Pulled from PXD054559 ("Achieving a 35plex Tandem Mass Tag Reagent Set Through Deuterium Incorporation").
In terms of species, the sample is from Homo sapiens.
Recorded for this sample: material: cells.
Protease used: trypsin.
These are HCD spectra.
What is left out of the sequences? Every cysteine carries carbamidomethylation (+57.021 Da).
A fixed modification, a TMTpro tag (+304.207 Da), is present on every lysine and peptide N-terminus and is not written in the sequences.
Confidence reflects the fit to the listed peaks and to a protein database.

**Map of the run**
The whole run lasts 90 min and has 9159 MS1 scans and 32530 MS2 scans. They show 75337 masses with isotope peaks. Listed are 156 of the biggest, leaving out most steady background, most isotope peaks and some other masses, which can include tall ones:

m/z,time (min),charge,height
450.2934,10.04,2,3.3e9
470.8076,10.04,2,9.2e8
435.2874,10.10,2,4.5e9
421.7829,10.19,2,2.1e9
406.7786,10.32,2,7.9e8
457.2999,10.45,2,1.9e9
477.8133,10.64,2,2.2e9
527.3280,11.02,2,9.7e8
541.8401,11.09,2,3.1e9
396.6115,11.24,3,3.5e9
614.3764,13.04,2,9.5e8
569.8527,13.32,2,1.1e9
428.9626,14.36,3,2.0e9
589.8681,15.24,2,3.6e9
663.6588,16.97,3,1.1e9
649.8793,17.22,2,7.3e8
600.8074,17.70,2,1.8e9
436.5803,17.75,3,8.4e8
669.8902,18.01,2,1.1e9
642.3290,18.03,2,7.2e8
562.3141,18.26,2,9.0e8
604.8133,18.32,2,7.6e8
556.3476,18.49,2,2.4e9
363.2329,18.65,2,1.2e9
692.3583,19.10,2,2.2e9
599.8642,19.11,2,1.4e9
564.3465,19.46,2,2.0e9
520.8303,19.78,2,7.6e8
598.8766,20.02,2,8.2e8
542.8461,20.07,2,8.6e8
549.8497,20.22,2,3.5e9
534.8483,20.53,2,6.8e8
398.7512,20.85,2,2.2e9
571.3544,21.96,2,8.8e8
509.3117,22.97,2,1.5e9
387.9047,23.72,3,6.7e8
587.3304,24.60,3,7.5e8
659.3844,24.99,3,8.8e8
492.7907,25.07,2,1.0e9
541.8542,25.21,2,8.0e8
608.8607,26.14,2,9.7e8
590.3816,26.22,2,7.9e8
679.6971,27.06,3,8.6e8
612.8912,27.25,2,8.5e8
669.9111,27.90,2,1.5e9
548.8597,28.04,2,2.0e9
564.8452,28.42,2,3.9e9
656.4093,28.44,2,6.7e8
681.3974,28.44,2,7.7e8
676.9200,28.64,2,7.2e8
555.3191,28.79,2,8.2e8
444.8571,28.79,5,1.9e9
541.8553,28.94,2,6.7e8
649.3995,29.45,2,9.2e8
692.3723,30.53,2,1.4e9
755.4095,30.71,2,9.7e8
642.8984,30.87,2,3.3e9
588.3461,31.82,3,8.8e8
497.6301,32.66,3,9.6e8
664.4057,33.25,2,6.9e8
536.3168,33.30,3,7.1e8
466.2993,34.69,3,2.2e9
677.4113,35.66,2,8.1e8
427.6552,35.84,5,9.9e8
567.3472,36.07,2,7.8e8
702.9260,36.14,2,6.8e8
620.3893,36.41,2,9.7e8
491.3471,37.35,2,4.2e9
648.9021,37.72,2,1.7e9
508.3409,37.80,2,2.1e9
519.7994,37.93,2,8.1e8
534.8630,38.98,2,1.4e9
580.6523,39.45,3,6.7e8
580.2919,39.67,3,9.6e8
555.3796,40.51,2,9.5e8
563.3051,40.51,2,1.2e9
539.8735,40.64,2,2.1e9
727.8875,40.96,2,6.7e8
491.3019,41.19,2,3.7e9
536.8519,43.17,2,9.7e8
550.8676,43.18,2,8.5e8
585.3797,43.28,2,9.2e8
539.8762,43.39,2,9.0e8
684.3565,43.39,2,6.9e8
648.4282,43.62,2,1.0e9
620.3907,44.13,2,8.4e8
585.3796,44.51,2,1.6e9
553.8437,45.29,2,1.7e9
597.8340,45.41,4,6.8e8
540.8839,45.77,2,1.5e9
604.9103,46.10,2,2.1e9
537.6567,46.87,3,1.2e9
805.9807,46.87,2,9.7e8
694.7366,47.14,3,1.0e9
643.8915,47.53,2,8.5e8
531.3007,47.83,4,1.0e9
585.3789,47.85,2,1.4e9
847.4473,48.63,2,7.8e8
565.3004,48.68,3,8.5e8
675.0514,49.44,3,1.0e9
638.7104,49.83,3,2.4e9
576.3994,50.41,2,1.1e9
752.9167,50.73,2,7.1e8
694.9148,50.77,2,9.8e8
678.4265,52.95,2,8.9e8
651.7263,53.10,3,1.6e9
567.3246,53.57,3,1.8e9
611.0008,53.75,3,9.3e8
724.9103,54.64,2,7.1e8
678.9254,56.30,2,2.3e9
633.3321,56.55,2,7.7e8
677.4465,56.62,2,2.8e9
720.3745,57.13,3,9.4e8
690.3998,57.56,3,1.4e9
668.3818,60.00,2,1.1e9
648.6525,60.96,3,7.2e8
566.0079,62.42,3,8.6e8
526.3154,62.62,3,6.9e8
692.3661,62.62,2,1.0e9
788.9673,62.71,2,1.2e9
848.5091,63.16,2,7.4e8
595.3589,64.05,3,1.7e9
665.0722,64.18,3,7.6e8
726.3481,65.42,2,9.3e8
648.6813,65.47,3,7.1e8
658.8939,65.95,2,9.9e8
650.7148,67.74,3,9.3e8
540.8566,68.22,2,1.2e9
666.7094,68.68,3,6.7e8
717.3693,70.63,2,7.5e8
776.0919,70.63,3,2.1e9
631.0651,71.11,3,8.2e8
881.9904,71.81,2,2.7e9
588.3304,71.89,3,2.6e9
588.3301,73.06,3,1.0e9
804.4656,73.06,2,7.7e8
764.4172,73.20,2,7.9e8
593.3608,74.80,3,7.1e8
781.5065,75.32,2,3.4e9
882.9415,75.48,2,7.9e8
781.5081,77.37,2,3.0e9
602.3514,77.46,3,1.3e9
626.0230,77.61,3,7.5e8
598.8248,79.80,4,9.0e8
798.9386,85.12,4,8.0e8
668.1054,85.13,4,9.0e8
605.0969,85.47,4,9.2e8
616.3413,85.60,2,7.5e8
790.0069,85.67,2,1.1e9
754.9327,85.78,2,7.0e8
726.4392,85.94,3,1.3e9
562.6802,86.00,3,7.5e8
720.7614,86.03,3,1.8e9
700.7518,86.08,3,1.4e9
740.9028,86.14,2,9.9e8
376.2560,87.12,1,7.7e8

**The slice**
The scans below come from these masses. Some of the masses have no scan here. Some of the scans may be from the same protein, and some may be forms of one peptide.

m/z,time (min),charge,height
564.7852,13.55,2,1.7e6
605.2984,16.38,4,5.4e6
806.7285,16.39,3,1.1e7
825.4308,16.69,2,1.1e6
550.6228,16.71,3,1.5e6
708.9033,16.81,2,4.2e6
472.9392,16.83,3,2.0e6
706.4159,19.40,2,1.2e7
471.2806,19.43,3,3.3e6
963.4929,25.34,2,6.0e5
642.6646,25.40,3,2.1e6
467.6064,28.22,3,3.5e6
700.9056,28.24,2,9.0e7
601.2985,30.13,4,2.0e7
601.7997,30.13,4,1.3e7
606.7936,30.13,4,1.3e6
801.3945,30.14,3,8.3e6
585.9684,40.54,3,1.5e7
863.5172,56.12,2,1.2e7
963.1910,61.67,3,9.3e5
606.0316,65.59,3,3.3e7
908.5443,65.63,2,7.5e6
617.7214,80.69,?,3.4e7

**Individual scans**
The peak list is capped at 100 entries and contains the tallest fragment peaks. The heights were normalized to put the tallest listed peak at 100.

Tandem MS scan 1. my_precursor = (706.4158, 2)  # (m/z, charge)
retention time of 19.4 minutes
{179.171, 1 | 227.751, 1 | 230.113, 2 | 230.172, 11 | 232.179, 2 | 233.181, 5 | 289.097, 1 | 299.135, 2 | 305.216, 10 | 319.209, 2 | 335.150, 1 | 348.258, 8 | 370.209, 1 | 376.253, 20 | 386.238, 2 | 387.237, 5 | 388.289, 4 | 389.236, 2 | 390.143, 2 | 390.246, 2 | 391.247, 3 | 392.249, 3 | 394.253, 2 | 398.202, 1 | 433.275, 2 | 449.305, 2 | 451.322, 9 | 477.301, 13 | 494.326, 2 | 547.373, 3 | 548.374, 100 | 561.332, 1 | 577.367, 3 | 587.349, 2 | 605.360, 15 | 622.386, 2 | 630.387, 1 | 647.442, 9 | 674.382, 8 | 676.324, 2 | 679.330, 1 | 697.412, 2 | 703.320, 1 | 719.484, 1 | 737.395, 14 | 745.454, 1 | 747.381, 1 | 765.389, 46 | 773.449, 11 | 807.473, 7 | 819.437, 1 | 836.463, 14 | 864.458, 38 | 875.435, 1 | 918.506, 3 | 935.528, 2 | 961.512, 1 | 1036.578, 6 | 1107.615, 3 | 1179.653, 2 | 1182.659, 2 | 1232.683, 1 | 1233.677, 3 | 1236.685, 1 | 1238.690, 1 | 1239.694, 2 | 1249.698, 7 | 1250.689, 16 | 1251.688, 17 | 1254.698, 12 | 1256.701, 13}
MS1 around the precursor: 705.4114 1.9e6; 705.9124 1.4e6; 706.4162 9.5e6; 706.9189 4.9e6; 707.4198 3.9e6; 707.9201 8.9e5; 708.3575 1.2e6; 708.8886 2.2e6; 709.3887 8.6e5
Proposed peptide: ATQCVPK (confidence 99%)
Annotation:
mz,ion
548.374,y2
765.389,b4
864.458,b5
376.253,b1
605.360,b3
836.463,a5
737.395,a4
477.301,b2
305.216,whole tag
647.442,y3
451.322,y1
348.258,a1
807.473,y4
1036.578,y6
577.367,a3
918.506,y5-NH3
935.528,y5
230.113,int(TQ)
697.412,p-H2O 2+
390.143,int(TQC)
587.349,b3-H2O
449.305,a2
289.097,int(QC)
961.512,b6
747.381,b4-H2O

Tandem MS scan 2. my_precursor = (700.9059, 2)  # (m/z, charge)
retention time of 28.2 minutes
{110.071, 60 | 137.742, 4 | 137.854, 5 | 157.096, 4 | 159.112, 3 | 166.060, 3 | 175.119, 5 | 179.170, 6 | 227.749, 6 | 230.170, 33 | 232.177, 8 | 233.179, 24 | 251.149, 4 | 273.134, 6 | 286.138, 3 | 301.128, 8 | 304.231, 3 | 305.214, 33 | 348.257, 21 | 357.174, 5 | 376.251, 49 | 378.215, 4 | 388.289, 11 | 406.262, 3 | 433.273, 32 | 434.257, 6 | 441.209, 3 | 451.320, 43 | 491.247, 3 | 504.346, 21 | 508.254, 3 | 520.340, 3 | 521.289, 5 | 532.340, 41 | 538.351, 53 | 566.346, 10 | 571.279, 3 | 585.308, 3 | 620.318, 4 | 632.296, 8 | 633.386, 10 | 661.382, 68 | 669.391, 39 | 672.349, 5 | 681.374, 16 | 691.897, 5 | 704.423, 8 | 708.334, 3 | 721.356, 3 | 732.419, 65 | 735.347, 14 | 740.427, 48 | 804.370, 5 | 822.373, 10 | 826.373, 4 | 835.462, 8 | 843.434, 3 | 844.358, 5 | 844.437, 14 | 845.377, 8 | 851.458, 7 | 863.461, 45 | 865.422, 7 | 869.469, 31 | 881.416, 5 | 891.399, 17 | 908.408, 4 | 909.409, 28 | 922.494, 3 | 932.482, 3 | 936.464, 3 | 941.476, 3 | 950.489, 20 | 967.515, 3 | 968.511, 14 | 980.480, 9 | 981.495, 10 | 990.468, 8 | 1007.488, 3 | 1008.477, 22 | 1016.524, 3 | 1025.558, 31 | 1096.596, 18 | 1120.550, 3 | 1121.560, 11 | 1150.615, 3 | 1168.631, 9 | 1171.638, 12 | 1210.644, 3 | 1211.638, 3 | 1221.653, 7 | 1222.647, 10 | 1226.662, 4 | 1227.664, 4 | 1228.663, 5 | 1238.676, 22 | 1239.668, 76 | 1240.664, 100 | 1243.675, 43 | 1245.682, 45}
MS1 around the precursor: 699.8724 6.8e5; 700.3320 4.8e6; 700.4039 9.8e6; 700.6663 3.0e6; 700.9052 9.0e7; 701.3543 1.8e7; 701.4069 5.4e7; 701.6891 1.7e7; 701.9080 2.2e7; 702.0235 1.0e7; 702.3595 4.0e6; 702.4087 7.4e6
Proposed peptide: AGVEAMSK (confidence 99%)
Annotation:
mz,ion
661.382,b4
732.419,b5
538.351,y2
376.251,b1
740.427,y4
863.461,b6
451.320,y1
532.340,b3
669.391,y3
305.214,whole tag
433.273,b2
1025.558,y7
869.469,y5
504.346,a3
348.257,a1
950.489,b7
633.386,a4
835.462,a6
704.423,a5
851.458,y5-H2O
357.174,int(GVEA)
691.897,p-H2O 2+
157.096,int(GV)
286.138,int(GVE)
922.494,a7
932.482,b7-H2O
520.340,y2-H2O

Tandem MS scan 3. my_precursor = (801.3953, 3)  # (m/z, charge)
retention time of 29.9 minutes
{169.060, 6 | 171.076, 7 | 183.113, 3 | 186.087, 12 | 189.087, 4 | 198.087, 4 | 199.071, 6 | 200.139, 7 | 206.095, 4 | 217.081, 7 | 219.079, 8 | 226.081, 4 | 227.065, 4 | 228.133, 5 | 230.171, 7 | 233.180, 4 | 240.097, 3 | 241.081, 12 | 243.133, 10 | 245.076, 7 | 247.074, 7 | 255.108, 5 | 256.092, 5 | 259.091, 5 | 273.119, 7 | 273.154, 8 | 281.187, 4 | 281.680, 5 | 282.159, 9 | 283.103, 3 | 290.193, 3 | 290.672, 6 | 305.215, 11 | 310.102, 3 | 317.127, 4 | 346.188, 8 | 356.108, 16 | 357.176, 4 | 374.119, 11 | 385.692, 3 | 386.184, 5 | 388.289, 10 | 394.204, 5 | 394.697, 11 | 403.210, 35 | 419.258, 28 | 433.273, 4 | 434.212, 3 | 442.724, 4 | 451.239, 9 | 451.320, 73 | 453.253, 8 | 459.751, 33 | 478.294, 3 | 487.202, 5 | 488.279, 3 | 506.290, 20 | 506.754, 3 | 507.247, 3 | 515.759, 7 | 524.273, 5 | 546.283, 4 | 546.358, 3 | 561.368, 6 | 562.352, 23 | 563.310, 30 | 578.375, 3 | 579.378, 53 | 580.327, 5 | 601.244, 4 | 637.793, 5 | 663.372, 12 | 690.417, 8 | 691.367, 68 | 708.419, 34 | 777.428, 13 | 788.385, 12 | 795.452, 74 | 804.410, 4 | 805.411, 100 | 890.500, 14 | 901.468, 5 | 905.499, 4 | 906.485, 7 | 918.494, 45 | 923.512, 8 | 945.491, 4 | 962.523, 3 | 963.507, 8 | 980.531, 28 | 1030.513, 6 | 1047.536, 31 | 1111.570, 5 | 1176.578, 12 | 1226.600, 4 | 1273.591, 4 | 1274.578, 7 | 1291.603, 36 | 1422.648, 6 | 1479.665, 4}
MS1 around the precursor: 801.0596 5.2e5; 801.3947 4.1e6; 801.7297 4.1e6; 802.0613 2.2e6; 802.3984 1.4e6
Proposed peptide: NSGQNLEEDMGQSEQK (confidence 99%)
Annotation:
mz,ion
805.411,b5
795.452,y4
451.320,y1
691.367,b4
579.378,y2
918.494,b6
1291.603,b9
708.419,y3
1047.536,b7
563.310,b3
980.531,y6
419.258,b1
562.352,y2-NH3
506.290,b2
356.108,int(EED-H2O)
890.500,a6
1176.578,b8
186.087,int(GQ)
663.372,a4
788.385,b5-NH3
241.081,int(EE-H2O)
374.119,int(EED)
305.215,whole tag
243.133,int(LE)
219.079,int(DM-CO)
923.512,y5
963.507,y6-NH3
453.253,y5-H2O 2+
245.076,int(ED)
906.485,y5-NH3
200.139,int(NL-CO)
247.074,int(DM)
273.119,int(SGQ)
217.081,int(SE)
1274.578,b9-NH3
1422.648,b10
561.368,y2-H2O
199.071,int(SE-H2O)
1030.513,b7-NH3
901.468,b6-NH3
228.133,int(NL)
259.091,int(EE)
487.202,int(LEED)
255.108,int(SGQ-H2O)
281.680,y2-NH3 2+
1111.570,y7
317.127,int(MGQ)
189.087,int(SE-CO)
227.065,int(ED-H2O)
1479.665,b11
1226.600,y8
905.499,y5-H2O
1273.591,b9-H2O
357.176,int(NLE)
546.283,b3-NH3
962.523,y6-H2O
488.279,b2-H2O
478.294,a2
290.193,y2 2+

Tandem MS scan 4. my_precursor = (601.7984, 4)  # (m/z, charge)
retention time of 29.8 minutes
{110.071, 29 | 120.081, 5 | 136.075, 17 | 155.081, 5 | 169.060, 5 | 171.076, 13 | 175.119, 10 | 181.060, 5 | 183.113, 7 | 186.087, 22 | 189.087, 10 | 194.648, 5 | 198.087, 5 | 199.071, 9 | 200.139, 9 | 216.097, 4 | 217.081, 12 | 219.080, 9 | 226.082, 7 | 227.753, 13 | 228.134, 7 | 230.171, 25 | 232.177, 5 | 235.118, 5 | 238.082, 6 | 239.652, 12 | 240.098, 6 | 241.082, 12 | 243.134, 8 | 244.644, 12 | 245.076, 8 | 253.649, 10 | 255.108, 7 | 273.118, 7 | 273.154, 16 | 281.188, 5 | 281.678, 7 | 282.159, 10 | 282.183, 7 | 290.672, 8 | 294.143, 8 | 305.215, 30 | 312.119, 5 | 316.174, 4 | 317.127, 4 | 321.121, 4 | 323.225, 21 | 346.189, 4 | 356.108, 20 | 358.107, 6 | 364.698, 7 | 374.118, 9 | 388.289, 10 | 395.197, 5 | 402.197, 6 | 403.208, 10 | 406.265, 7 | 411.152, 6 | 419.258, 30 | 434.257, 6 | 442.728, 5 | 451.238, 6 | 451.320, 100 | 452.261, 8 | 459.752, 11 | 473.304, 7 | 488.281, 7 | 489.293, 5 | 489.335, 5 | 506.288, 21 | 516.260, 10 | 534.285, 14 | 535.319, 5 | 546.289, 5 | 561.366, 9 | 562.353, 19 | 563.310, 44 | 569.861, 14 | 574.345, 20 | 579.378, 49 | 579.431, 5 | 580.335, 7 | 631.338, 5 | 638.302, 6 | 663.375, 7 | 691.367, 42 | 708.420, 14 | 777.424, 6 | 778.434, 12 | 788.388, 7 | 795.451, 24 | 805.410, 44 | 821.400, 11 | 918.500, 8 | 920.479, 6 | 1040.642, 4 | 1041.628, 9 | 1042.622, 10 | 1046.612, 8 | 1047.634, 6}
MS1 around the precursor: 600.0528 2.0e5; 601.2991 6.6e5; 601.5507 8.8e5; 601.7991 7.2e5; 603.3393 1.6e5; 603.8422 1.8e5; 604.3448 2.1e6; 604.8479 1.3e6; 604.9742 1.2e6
Proposed peptide: NSGQNLEEDMGQSEQK as its M+2 isotope (confidence 95%) or NSGQNLEEDMGQ(deam)SEQK as its M+1 isotope (confidence 5%)
Annotation, taking the likeliest candidate:
mz,ion
451.320,y1
579.378,y2
805.410,b5
563.310,b3
691.367,b4
305.215,whole tag
419.258,b1
795.451,y4
506.288,b2
356.108,int(EED-H2O)
562.353,y2-NH3
708.420,y3
561.366,y2-H2O
374.118,int(EED)
918.500,b6
255.108,int(SGQ-H2O)
663.375,a4
488.281,b2-H2O
788.388,b5-NH3
273.118,int(SGQ)
281.678,y2-NH3 2+
535.319,a3
317.127,int(MGQ)

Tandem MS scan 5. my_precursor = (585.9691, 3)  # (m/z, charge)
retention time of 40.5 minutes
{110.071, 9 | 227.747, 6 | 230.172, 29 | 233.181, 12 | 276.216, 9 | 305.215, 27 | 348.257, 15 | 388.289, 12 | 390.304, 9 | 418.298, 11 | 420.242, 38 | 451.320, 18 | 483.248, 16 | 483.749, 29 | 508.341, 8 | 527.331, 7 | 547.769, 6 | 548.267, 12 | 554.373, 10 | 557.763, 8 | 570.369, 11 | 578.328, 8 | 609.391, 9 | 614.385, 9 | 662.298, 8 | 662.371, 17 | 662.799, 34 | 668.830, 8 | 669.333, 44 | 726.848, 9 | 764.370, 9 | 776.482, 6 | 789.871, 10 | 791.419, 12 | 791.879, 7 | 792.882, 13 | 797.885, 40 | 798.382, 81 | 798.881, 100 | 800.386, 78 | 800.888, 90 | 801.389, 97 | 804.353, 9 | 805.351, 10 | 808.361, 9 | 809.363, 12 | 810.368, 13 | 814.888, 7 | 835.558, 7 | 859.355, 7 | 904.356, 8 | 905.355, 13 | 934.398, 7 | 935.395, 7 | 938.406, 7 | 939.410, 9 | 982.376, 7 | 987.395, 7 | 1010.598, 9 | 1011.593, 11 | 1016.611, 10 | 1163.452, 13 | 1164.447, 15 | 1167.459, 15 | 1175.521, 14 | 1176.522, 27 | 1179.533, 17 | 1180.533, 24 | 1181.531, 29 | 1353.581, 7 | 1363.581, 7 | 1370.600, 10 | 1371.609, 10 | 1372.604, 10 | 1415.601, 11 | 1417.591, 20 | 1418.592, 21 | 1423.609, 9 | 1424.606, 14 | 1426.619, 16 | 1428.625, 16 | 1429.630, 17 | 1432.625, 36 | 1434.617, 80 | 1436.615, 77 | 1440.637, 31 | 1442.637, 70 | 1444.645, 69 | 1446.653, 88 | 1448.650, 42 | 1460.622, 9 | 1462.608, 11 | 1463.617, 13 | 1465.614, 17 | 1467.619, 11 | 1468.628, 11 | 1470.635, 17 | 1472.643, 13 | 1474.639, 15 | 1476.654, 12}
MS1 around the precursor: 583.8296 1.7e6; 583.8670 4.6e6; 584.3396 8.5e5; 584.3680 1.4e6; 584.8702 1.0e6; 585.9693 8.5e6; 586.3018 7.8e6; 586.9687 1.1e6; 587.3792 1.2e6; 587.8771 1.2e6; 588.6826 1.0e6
Proposed peptide: DLEEAEEYK with a sodium ion in place of a proton (+21.982 Da); the site is not settled (confidence 25%) or none of these (confidence 75%)
Annotation:
mz,ion
420.242,b1
305.215,whole tag
451.320,y1
662.371,b3
483.248,y5 2+
791.419,b4
614.385,y2
668.830,y8 2+
547.769,y6 2+

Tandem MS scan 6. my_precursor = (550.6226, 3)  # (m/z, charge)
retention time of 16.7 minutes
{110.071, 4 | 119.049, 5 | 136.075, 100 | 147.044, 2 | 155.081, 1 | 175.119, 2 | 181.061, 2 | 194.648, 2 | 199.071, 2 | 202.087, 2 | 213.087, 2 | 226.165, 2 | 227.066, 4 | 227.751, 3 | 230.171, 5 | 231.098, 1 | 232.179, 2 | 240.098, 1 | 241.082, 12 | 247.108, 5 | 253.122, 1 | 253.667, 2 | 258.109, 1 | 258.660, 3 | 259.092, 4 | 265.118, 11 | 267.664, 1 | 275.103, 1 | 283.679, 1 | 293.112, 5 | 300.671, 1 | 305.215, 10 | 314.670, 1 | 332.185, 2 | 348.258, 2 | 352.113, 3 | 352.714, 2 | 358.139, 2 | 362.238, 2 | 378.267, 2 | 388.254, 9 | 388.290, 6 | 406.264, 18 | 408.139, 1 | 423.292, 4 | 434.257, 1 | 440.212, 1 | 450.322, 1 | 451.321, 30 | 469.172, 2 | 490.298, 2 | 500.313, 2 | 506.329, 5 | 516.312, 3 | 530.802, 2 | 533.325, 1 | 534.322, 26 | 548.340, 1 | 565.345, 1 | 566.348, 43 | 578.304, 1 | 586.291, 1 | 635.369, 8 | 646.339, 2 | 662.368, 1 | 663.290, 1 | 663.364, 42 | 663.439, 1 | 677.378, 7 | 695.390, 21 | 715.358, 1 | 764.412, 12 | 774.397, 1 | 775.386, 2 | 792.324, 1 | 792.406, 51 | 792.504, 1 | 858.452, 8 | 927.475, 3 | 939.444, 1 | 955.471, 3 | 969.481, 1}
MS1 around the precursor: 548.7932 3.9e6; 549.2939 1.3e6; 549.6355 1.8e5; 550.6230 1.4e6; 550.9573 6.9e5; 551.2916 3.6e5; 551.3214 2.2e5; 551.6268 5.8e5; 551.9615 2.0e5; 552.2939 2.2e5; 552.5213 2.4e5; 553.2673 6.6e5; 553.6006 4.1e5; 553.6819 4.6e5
Proposed peptide: TQEEYEDK (confidence 99%)
Annotation:
mz,ion
136.075,immonium Y
792.406,b4
566.348,y2
663.364,b3
451.321,y1
534.322,b2
695.390,y3
406.264,b1
764.412,a4
241.082,int(EE-H2O)
265.118,int(EY-CO)
305.215,whole tag
858.452,y4
635.369,a3
677.378,y3-H2O
506.329,a2
293.112,int(EY)
259.092,int(EE)
955.471,b5
516.312,b2-H2O
927.475,a5
226.165,y1 2+
646.339,b3-NH3
775.386,b4-NH3
378.267,a1
283.679,y2 2+
774.397,b4-H2O
408.139,int(YED)
258.109,int(QE)
548.340,y2-H2O
275.103,int(EY-H2O)
969.481,y5-H2O
231.098,int(EE-CO)
240.098,int(QE-H2O)

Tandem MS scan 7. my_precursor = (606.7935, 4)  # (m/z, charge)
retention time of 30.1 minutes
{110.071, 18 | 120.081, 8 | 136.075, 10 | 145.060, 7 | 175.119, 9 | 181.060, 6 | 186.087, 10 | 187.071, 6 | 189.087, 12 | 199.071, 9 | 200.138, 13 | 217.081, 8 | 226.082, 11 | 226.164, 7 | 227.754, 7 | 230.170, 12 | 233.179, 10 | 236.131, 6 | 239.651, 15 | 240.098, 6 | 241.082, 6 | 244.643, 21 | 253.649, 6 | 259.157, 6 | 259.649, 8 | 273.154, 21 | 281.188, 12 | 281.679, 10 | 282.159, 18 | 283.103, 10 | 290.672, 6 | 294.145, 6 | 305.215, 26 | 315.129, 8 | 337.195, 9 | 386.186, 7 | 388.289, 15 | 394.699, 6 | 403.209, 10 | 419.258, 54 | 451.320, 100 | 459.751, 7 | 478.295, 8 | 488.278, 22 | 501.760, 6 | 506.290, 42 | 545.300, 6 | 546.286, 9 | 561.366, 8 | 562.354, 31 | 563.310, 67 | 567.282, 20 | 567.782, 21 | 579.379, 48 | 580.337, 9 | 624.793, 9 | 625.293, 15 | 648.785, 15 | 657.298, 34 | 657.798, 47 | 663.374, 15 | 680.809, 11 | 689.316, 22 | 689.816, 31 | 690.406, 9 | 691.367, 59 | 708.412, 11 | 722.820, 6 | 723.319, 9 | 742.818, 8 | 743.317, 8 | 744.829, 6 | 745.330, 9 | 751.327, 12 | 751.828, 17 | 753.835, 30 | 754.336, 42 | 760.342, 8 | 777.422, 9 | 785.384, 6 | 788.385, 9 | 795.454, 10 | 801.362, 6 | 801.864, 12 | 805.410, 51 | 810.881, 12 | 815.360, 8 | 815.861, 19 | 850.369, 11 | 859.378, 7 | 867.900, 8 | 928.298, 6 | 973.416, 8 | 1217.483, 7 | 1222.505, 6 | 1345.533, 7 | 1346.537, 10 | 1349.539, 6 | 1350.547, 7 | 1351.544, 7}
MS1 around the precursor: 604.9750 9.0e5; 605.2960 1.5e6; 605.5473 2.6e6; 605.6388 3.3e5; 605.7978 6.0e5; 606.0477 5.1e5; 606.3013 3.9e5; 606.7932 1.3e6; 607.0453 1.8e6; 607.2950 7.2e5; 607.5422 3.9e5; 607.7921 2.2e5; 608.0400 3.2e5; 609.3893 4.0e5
Proposed peptide: none found

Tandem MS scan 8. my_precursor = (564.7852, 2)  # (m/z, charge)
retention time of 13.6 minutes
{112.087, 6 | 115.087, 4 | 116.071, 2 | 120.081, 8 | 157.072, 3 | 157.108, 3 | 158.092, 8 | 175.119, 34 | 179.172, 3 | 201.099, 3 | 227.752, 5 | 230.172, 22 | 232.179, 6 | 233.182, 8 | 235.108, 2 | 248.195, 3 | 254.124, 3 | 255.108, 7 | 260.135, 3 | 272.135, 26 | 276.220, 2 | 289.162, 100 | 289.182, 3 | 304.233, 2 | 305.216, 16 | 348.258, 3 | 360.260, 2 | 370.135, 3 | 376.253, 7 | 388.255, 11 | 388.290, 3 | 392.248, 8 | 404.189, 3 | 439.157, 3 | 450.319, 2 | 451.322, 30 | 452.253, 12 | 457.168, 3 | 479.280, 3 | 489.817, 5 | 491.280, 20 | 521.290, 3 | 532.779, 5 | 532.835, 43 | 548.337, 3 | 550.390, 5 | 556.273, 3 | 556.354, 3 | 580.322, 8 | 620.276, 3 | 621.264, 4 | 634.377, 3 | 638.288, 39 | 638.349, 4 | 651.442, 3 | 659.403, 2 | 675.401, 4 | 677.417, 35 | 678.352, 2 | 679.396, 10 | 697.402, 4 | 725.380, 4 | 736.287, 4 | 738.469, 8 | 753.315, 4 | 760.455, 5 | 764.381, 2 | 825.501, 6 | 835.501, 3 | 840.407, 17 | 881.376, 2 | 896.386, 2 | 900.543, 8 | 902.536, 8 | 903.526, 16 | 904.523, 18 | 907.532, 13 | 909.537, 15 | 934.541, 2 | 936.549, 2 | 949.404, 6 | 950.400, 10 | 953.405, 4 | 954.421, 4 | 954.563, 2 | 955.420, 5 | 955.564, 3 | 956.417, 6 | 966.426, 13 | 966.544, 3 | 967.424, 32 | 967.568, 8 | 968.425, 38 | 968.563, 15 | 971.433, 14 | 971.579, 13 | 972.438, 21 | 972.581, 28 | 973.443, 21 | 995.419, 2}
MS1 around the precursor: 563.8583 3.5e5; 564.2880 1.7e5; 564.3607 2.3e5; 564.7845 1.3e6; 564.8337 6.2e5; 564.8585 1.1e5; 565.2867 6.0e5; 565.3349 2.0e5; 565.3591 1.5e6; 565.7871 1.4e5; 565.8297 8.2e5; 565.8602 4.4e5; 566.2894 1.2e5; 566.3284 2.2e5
Proposed peptide: ADFSDNR (confidence 99%)
Annotation:
mz,ion
289.162,y2
638.288,y5
175.119,y1
272.135,y2-NH3
491.280,b2
840.407,b5
305.216,whole tag
120.081,immonium F
158.092,y1-NH3
376.253,b1
112.087,immonium R-NH3
725.380,b4
638.349,b3
736.287,y6-NH3
621.264,y5-NH3
753.315,y6
348.258,a1
157.108,y1-H2O
404.189,y3
556.273,p-NH3 2+
620.276,y5-H2O

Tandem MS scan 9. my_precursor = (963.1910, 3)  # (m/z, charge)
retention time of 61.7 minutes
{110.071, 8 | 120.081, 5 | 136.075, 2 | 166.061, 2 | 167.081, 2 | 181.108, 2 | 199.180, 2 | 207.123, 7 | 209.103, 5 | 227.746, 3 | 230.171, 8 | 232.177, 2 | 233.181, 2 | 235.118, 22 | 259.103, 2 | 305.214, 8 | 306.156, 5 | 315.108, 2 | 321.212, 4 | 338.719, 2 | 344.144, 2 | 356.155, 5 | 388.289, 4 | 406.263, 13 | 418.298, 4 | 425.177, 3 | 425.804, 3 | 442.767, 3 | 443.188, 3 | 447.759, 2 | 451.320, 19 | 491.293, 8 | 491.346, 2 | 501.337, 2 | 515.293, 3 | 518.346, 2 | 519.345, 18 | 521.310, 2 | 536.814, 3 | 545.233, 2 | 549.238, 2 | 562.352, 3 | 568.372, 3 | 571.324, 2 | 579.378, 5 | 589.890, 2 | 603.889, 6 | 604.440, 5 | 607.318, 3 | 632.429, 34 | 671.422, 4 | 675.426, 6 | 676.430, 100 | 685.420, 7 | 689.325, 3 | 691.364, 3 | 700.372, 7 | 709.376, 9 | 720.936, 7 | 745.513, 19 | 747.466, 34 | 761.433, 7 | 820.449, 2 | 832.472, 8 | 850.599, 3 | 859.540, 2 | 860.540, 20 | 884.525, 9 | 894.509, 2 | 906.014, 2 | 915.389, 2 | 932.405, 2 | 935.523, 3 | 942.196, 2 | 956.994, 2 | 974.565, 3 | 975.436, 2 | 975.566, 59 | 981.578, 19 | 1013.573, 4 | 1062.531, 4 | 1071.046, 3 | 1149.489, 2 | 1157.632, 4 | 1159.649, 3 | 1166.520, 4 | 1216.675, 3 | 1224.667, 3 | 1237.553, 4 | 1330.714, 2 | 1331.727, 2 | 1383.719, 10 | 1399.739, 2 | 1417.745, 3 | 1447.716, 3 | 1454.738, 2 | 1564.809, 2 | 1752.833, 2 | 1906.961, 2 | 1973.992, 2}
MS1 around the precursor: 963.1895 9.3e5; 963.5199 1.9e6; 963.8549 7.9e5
Proposed peptide: TLIIDDPSGNSFVENPHAPQK (confidence 99%)
Annotation:
mz,ion
676.430,y3
975.566,b6
632.429,b3
747.466,y4
235.118,int(PH)
860.540,b5
451.320,y1
981.578,y6
745.513,b4
519.345,b2
406.263,b1
884.525,y5
305.214,whole tag
491.293,y6 2+
110.071,immonium H
207.123,int(PH-CO)
356.155,int(PSGN)
120.081,immonium F
579.378,y2
306.156,int(PHA)
604.440,a3
209.103,int(HA)
1062.531,b17-NH3 2+
1159.649,b8
1216.675,b9
1071.046,b17 2+
1417.745,b11
442.767,y5 2+
443.188,int(PSGNS)
1224.667,y8
562.352,y2-NH3
338.719,y3 2+
1399.739,b11-H2O
1564.809,b12
344.144,int(IDD)
1331.727,b10 isotope
491.346,a2
1330.714,b10
259.103,int(SGN)
181.108,int(HA-CO)
501.337,b2-H2O
956.994,y15 2+
1906.961,b15

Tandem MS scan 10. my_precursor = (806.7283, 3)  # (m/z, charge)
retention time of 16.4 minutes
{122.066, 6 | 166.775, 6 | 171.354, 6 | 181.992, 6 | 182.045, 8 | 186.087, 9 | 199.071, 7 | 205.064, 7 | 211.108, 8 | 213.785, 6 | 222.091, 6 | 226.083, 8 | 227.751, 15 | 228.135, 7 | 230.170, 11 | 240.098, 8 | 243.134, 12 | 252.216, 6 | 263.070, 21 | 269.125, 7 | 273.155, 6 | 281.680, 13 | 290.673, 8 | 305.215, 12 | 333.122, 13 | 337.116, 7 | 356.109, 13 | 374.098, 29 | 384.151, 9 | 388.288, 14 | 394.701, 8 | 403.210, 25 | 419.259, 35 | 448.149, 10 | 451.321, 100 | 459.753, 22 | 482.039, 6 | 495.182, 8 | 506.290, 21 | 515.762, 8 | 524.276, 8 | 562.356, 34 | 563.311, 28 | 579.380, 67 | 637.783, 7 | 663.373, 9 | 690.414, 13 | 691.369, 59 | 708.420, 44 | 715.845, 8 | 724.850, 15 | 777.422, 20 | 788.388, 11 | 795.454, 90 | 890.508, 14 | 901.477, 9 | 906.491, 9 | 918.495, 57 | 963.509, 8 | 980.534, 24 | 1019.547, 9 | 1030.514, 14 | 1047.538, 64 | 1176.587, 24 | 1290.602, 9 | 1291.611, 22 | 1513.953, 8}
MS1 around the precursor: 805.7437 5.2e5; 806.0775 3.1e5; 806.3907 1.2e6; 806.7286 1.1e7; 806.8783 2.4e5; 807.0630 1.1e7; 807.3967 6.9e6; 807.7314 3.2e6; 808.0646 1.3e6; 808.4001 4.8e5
Compared with scan 3, the neutral mass is about 16.00 Da heavier. Shared peaks include that scan's b7, b8, b9, y1, y2, y3, y4 and y6.
Proposed peptide: NSGQNLEEDM(ox)GQSEQK (confidence 99%)
Annotation:
mz,ion
451.321,y1
795.454,y4
579.380,y2
1047.538,b7
691.369,b4
918.495,b6
708.420,y3
419.259,b1
562.356,y2-NH3
563.311,b3
980.534,y6
1176.587,b8
1291.611,b9
263.070,int(DM(ox))
506.290,b2
1030.514,b7-NH3
890.508,a6
333.122,int(M(ox)GQ)
281.680,y2-NH3 2+
690.414,y3-H2O
305.215,whole tag
243.134,int(LE)
788.388,b5-NH3
448.149,int(DM(ox)GQ)
663.373,a4
1019.547,a7
906.491,y5-NH3
186.087,int(GQ)
901.477,b6-NH3
963.509,y6-NH3
228.135,int(NL)
205.064,int(M(ox)G)

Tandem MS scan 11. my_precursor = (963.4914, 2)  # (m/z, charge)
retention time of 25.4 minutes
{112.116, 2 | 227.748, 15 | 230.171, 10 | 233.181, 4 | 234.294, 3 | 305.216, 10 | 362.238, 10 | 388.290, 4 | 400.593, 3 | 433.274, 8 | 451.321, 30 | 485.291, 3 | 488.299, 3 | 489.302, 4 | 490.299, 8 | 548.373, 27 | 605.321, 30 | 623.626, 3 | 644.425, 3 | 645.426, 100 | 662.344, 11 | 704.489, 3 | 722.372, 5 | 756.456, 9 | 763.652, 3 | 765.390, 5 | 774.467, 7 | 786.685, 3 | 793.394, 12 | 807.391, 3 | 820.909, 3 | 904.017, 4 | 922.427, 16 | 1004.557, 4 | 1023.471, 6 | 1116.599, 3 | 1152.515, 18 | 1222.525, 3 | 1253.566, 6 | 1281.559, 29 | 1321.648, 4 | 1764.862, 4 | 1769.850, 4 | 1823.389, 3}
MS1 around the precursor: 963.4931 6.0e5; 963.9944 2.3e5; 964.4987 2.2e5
Proposed peptide: GAGDGMETEEPPK (confidence 99%)
Annotation:
mz,ion
645.426,y3
451.321,y1
605.321,b4
1281.559,b10
548.373,y2
1152.515,b9
922.427,b7
793.394,b6
662.344,b5
305.216,whole tag
362.238,b1
756.456,y4-H2O
433.274,b2
490.299,b3
774.467,y4
1253.566,a10
1023.471,b8
765.390,a6
1004.557,y6
1321.648,y9

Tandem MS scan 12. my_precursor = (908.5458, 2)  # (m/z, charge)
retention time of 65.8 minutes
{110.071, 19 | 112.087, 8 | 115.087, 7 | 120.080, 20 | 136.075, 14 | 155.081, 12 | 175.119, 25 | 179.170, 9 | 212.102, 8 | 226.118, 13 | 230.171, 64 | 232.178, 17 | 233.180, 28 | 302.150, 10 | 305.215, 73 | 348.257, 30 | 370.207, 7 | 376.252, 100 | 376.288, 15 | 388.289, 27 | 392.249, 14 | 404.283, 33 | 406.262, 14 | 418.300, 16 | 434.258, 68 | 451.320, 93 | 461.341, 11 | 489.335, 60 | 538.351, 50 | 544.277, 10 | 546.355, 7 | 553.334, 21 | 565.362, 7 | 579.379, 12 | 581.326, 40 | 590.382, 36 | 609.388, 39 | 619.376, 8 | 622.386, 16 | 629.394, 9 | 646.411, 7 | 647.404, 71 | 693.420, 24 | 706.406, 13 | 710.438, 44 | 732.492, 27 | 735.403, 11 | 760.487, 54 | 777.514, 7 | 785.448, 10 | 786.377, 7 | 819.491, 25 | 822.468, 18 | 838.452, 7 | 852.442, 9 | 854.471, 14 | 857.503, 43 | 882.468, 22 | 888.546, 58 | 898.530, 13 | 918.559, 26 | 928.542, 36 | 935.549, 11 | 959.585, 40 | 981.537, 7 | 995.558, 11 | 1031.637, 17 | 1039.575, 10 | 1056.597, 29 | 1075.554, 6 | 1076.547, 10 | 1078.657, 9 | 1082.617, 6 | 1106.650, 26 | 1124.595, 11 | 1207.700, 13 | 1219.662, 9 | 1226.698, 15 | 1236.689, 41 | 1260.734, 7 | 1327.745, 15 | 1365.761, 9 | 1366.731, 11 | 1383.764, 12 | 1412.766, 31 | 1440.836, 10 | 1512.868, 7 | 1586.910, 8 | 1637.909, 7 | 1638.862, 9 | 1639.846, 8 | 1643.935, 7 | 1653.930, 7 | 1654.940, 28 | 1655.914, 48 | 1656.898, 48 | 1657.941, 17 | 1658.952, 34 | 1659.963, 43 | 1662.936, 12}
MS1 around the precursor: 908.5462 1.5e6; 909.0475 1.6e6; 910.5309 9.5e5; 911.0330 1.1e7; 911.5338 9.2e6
Proposed peptide: AITGIQAFTASK (confidence 99%)
Annotation:
mz,ion
376.252,b1
451.320,y1
305.215,whole tag
647.404,b4
489.335,b2
888.546,b6
760.487,b5
538.351,y2
710.438,y4
857.503,y5
959.585,b7
609.388,y3
928.542,y6
590.382,b3
348.257,a1
1056.597,y7
732.492,a5
1106.650,b8
120.080,immonium F
1327.745,y10
1226.698,y9
1207.700,b9
461.341,a2
1039.575,y7-NH3
1440.836,y11
1365.761,b11
629.394,b4-H2O
1078.657,a8
370.207,int(GIQA)
1260.734,b10-H2O

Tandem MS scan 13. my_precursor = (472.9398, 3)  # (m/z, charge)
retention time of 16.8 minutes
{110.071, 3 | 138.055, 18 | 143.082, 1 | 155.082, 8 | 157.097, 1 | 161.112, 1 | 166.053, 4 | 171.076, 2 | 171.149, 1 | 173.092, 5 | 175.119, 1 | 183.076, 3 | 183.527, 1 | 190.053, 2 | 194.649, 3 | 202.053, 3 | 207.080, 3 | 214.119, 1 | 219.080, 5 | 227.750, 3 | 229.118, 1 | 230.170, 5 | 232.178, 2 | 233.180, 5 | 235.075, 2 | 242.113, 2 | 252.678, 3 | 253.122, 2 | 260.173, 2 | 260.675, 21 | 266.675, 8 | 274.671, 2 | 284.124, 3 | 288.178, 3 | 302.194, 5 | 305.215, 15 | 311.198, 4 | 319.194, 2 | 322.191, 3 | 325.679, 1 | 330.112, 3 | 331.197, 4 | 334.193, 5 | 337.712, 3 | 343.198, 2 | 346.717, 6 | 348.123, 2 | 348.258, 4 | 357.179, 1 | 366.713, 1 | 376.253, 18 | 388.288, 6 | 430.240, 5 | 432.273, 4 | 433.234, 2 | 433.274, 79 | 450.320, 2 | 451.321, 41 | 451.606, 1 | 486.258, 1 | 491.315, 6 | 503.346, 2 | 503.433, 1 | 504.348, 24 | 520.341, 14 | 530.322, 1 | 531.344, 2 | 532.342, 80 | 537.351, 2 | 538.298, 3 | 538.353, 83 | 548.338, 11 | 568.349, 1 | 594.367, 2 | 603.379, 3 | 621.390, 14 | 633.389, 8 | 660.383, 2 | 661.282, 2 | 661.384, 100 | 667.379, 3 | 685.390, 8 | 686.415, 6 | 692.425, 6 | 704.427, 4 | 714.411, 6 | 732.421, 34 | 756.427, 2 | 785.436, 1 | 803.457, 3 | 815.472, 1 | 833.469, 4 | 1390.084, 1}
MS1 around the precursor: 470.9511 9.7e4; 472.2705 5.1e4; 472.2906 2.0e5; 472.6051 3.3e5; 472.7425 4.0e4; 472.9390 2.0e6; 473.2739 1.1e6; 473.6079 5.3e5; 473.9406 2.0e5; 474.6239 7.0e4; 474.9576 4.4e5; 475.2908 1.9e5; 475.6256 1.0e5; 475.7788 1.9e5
Against scan 2, this peptide measures about 16.00 Da heavier. Recurring here: that scan's b1, b2, b3, b4, b5, y1 and y2. Shifted by that mass: that scan's y3 to 685.390, y4 to 756.427.
Proposed peptide: AGVEAM(ox)SK (confidence 99%)
Annotation:
mz,ion
661.384,b4
538.353,y2
532.342,b3
433.274,b2
451.321,y1
732.421,b5
504.348,a3
260.675,y2-H2O 2+
376.253,b1
305.215,whole tag
621.390,y3-CH4SO
520.341,y2-H2O
633.389,a4
685.390,y3
714.411,b5-H2O
692.425,y4-CH4SO
219.080,int(AM(ox))
334.193,y3-H2O 2+
311.198,y3-CH4SO 2+
704.427,a5
348.258,a1
207.080,int(M(ox)S-CO)
330.112,int(EAM(ox)-H2O)
667.379,y3-H2O
235.075,int(M(ox)S)
756.427,y4
343.198,y3 2+
348.123,int(EAM(ox))
451.606,p-CH4SO 3+
157.097,int(GV)
229.118,int(VE)
357.179,int(GVEA)

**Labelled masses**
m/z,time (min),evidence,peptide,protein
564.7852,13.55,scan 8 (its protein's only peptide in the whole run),ADFSDNR,GUSB (rests on one peptide)
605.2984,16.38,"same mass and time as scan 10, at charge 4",NSGQNLEEDM(ox)GQSEQK,GRPEL1
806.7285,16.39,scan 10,NSGQNLEEDM(ox)GQSEQK,GRPEL1
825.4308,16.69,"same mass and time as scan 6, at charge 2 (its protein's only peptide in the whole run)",TQEEYEDK,VCAN (rests on one peptide)
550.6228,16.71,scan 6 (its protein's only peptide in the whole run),TQEEYEDK,VCAN (rests on one peptide)
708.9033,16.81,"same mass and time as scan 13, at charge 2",AGVEAM(ox)SK,DECR1
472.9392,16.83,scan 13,AGVEAM(ox)SK,DECR1
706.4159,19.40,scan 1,ATQCVPK,GRPEL1
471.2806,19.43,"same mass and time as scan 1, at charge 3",ATQCVPK,GRPEL1
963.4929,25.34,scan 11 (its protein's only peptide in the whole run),GAGDGMETEEPPK,BLZF1 (rests on one peptide)
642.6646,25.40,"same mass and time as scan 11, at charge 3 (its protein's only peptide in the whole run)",GAGDGMETEEPPK,BLZF1 (rests on one peptide)
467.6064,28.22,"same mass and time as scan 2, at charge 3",AGVEAMSK,DECR1
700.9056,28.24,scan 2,AGVEAMSK,DECR1
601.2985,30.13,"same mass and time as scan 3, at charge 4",NSGQNLEEDMGQSEQK,GRPEL1
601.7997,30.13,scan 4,NSGQNLEEDMGQSEQK as its M+2 isotope,GRPEL1
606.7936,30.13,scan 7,unlabelled,-
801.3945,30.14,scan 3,NSGQNLEEDMGQSEQK,GRPEL1
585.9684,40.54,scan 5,DLEEAEEYK with a sodium ion in place of a proton (+21.982 Da) (unlocalised) (only a guess),"TBCA, if the peptide is right"
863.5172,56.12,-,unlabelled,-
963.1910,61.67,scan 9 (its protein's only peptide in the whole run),TLIIDDPSGNSFVENPHAPQK,ZPR1 (rests on one peptide)
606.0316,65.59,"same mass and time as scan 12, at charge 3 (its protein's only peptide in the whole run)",AITGIQAFTASK,GCDH (rests on one peptide)
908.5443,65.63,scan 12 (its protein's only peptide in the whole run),AITGIQAFTASK,GCDH (rests on one peptide)
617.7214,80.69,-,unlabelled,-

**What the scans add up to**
- Scans 1, 3, 4 and 10: 2 peptides of GrpE protein homolog 1, mitochondrial (GRPEL1, Q9HAV7). These scans cover residues 35-50 and 121-127 of its 217 residues.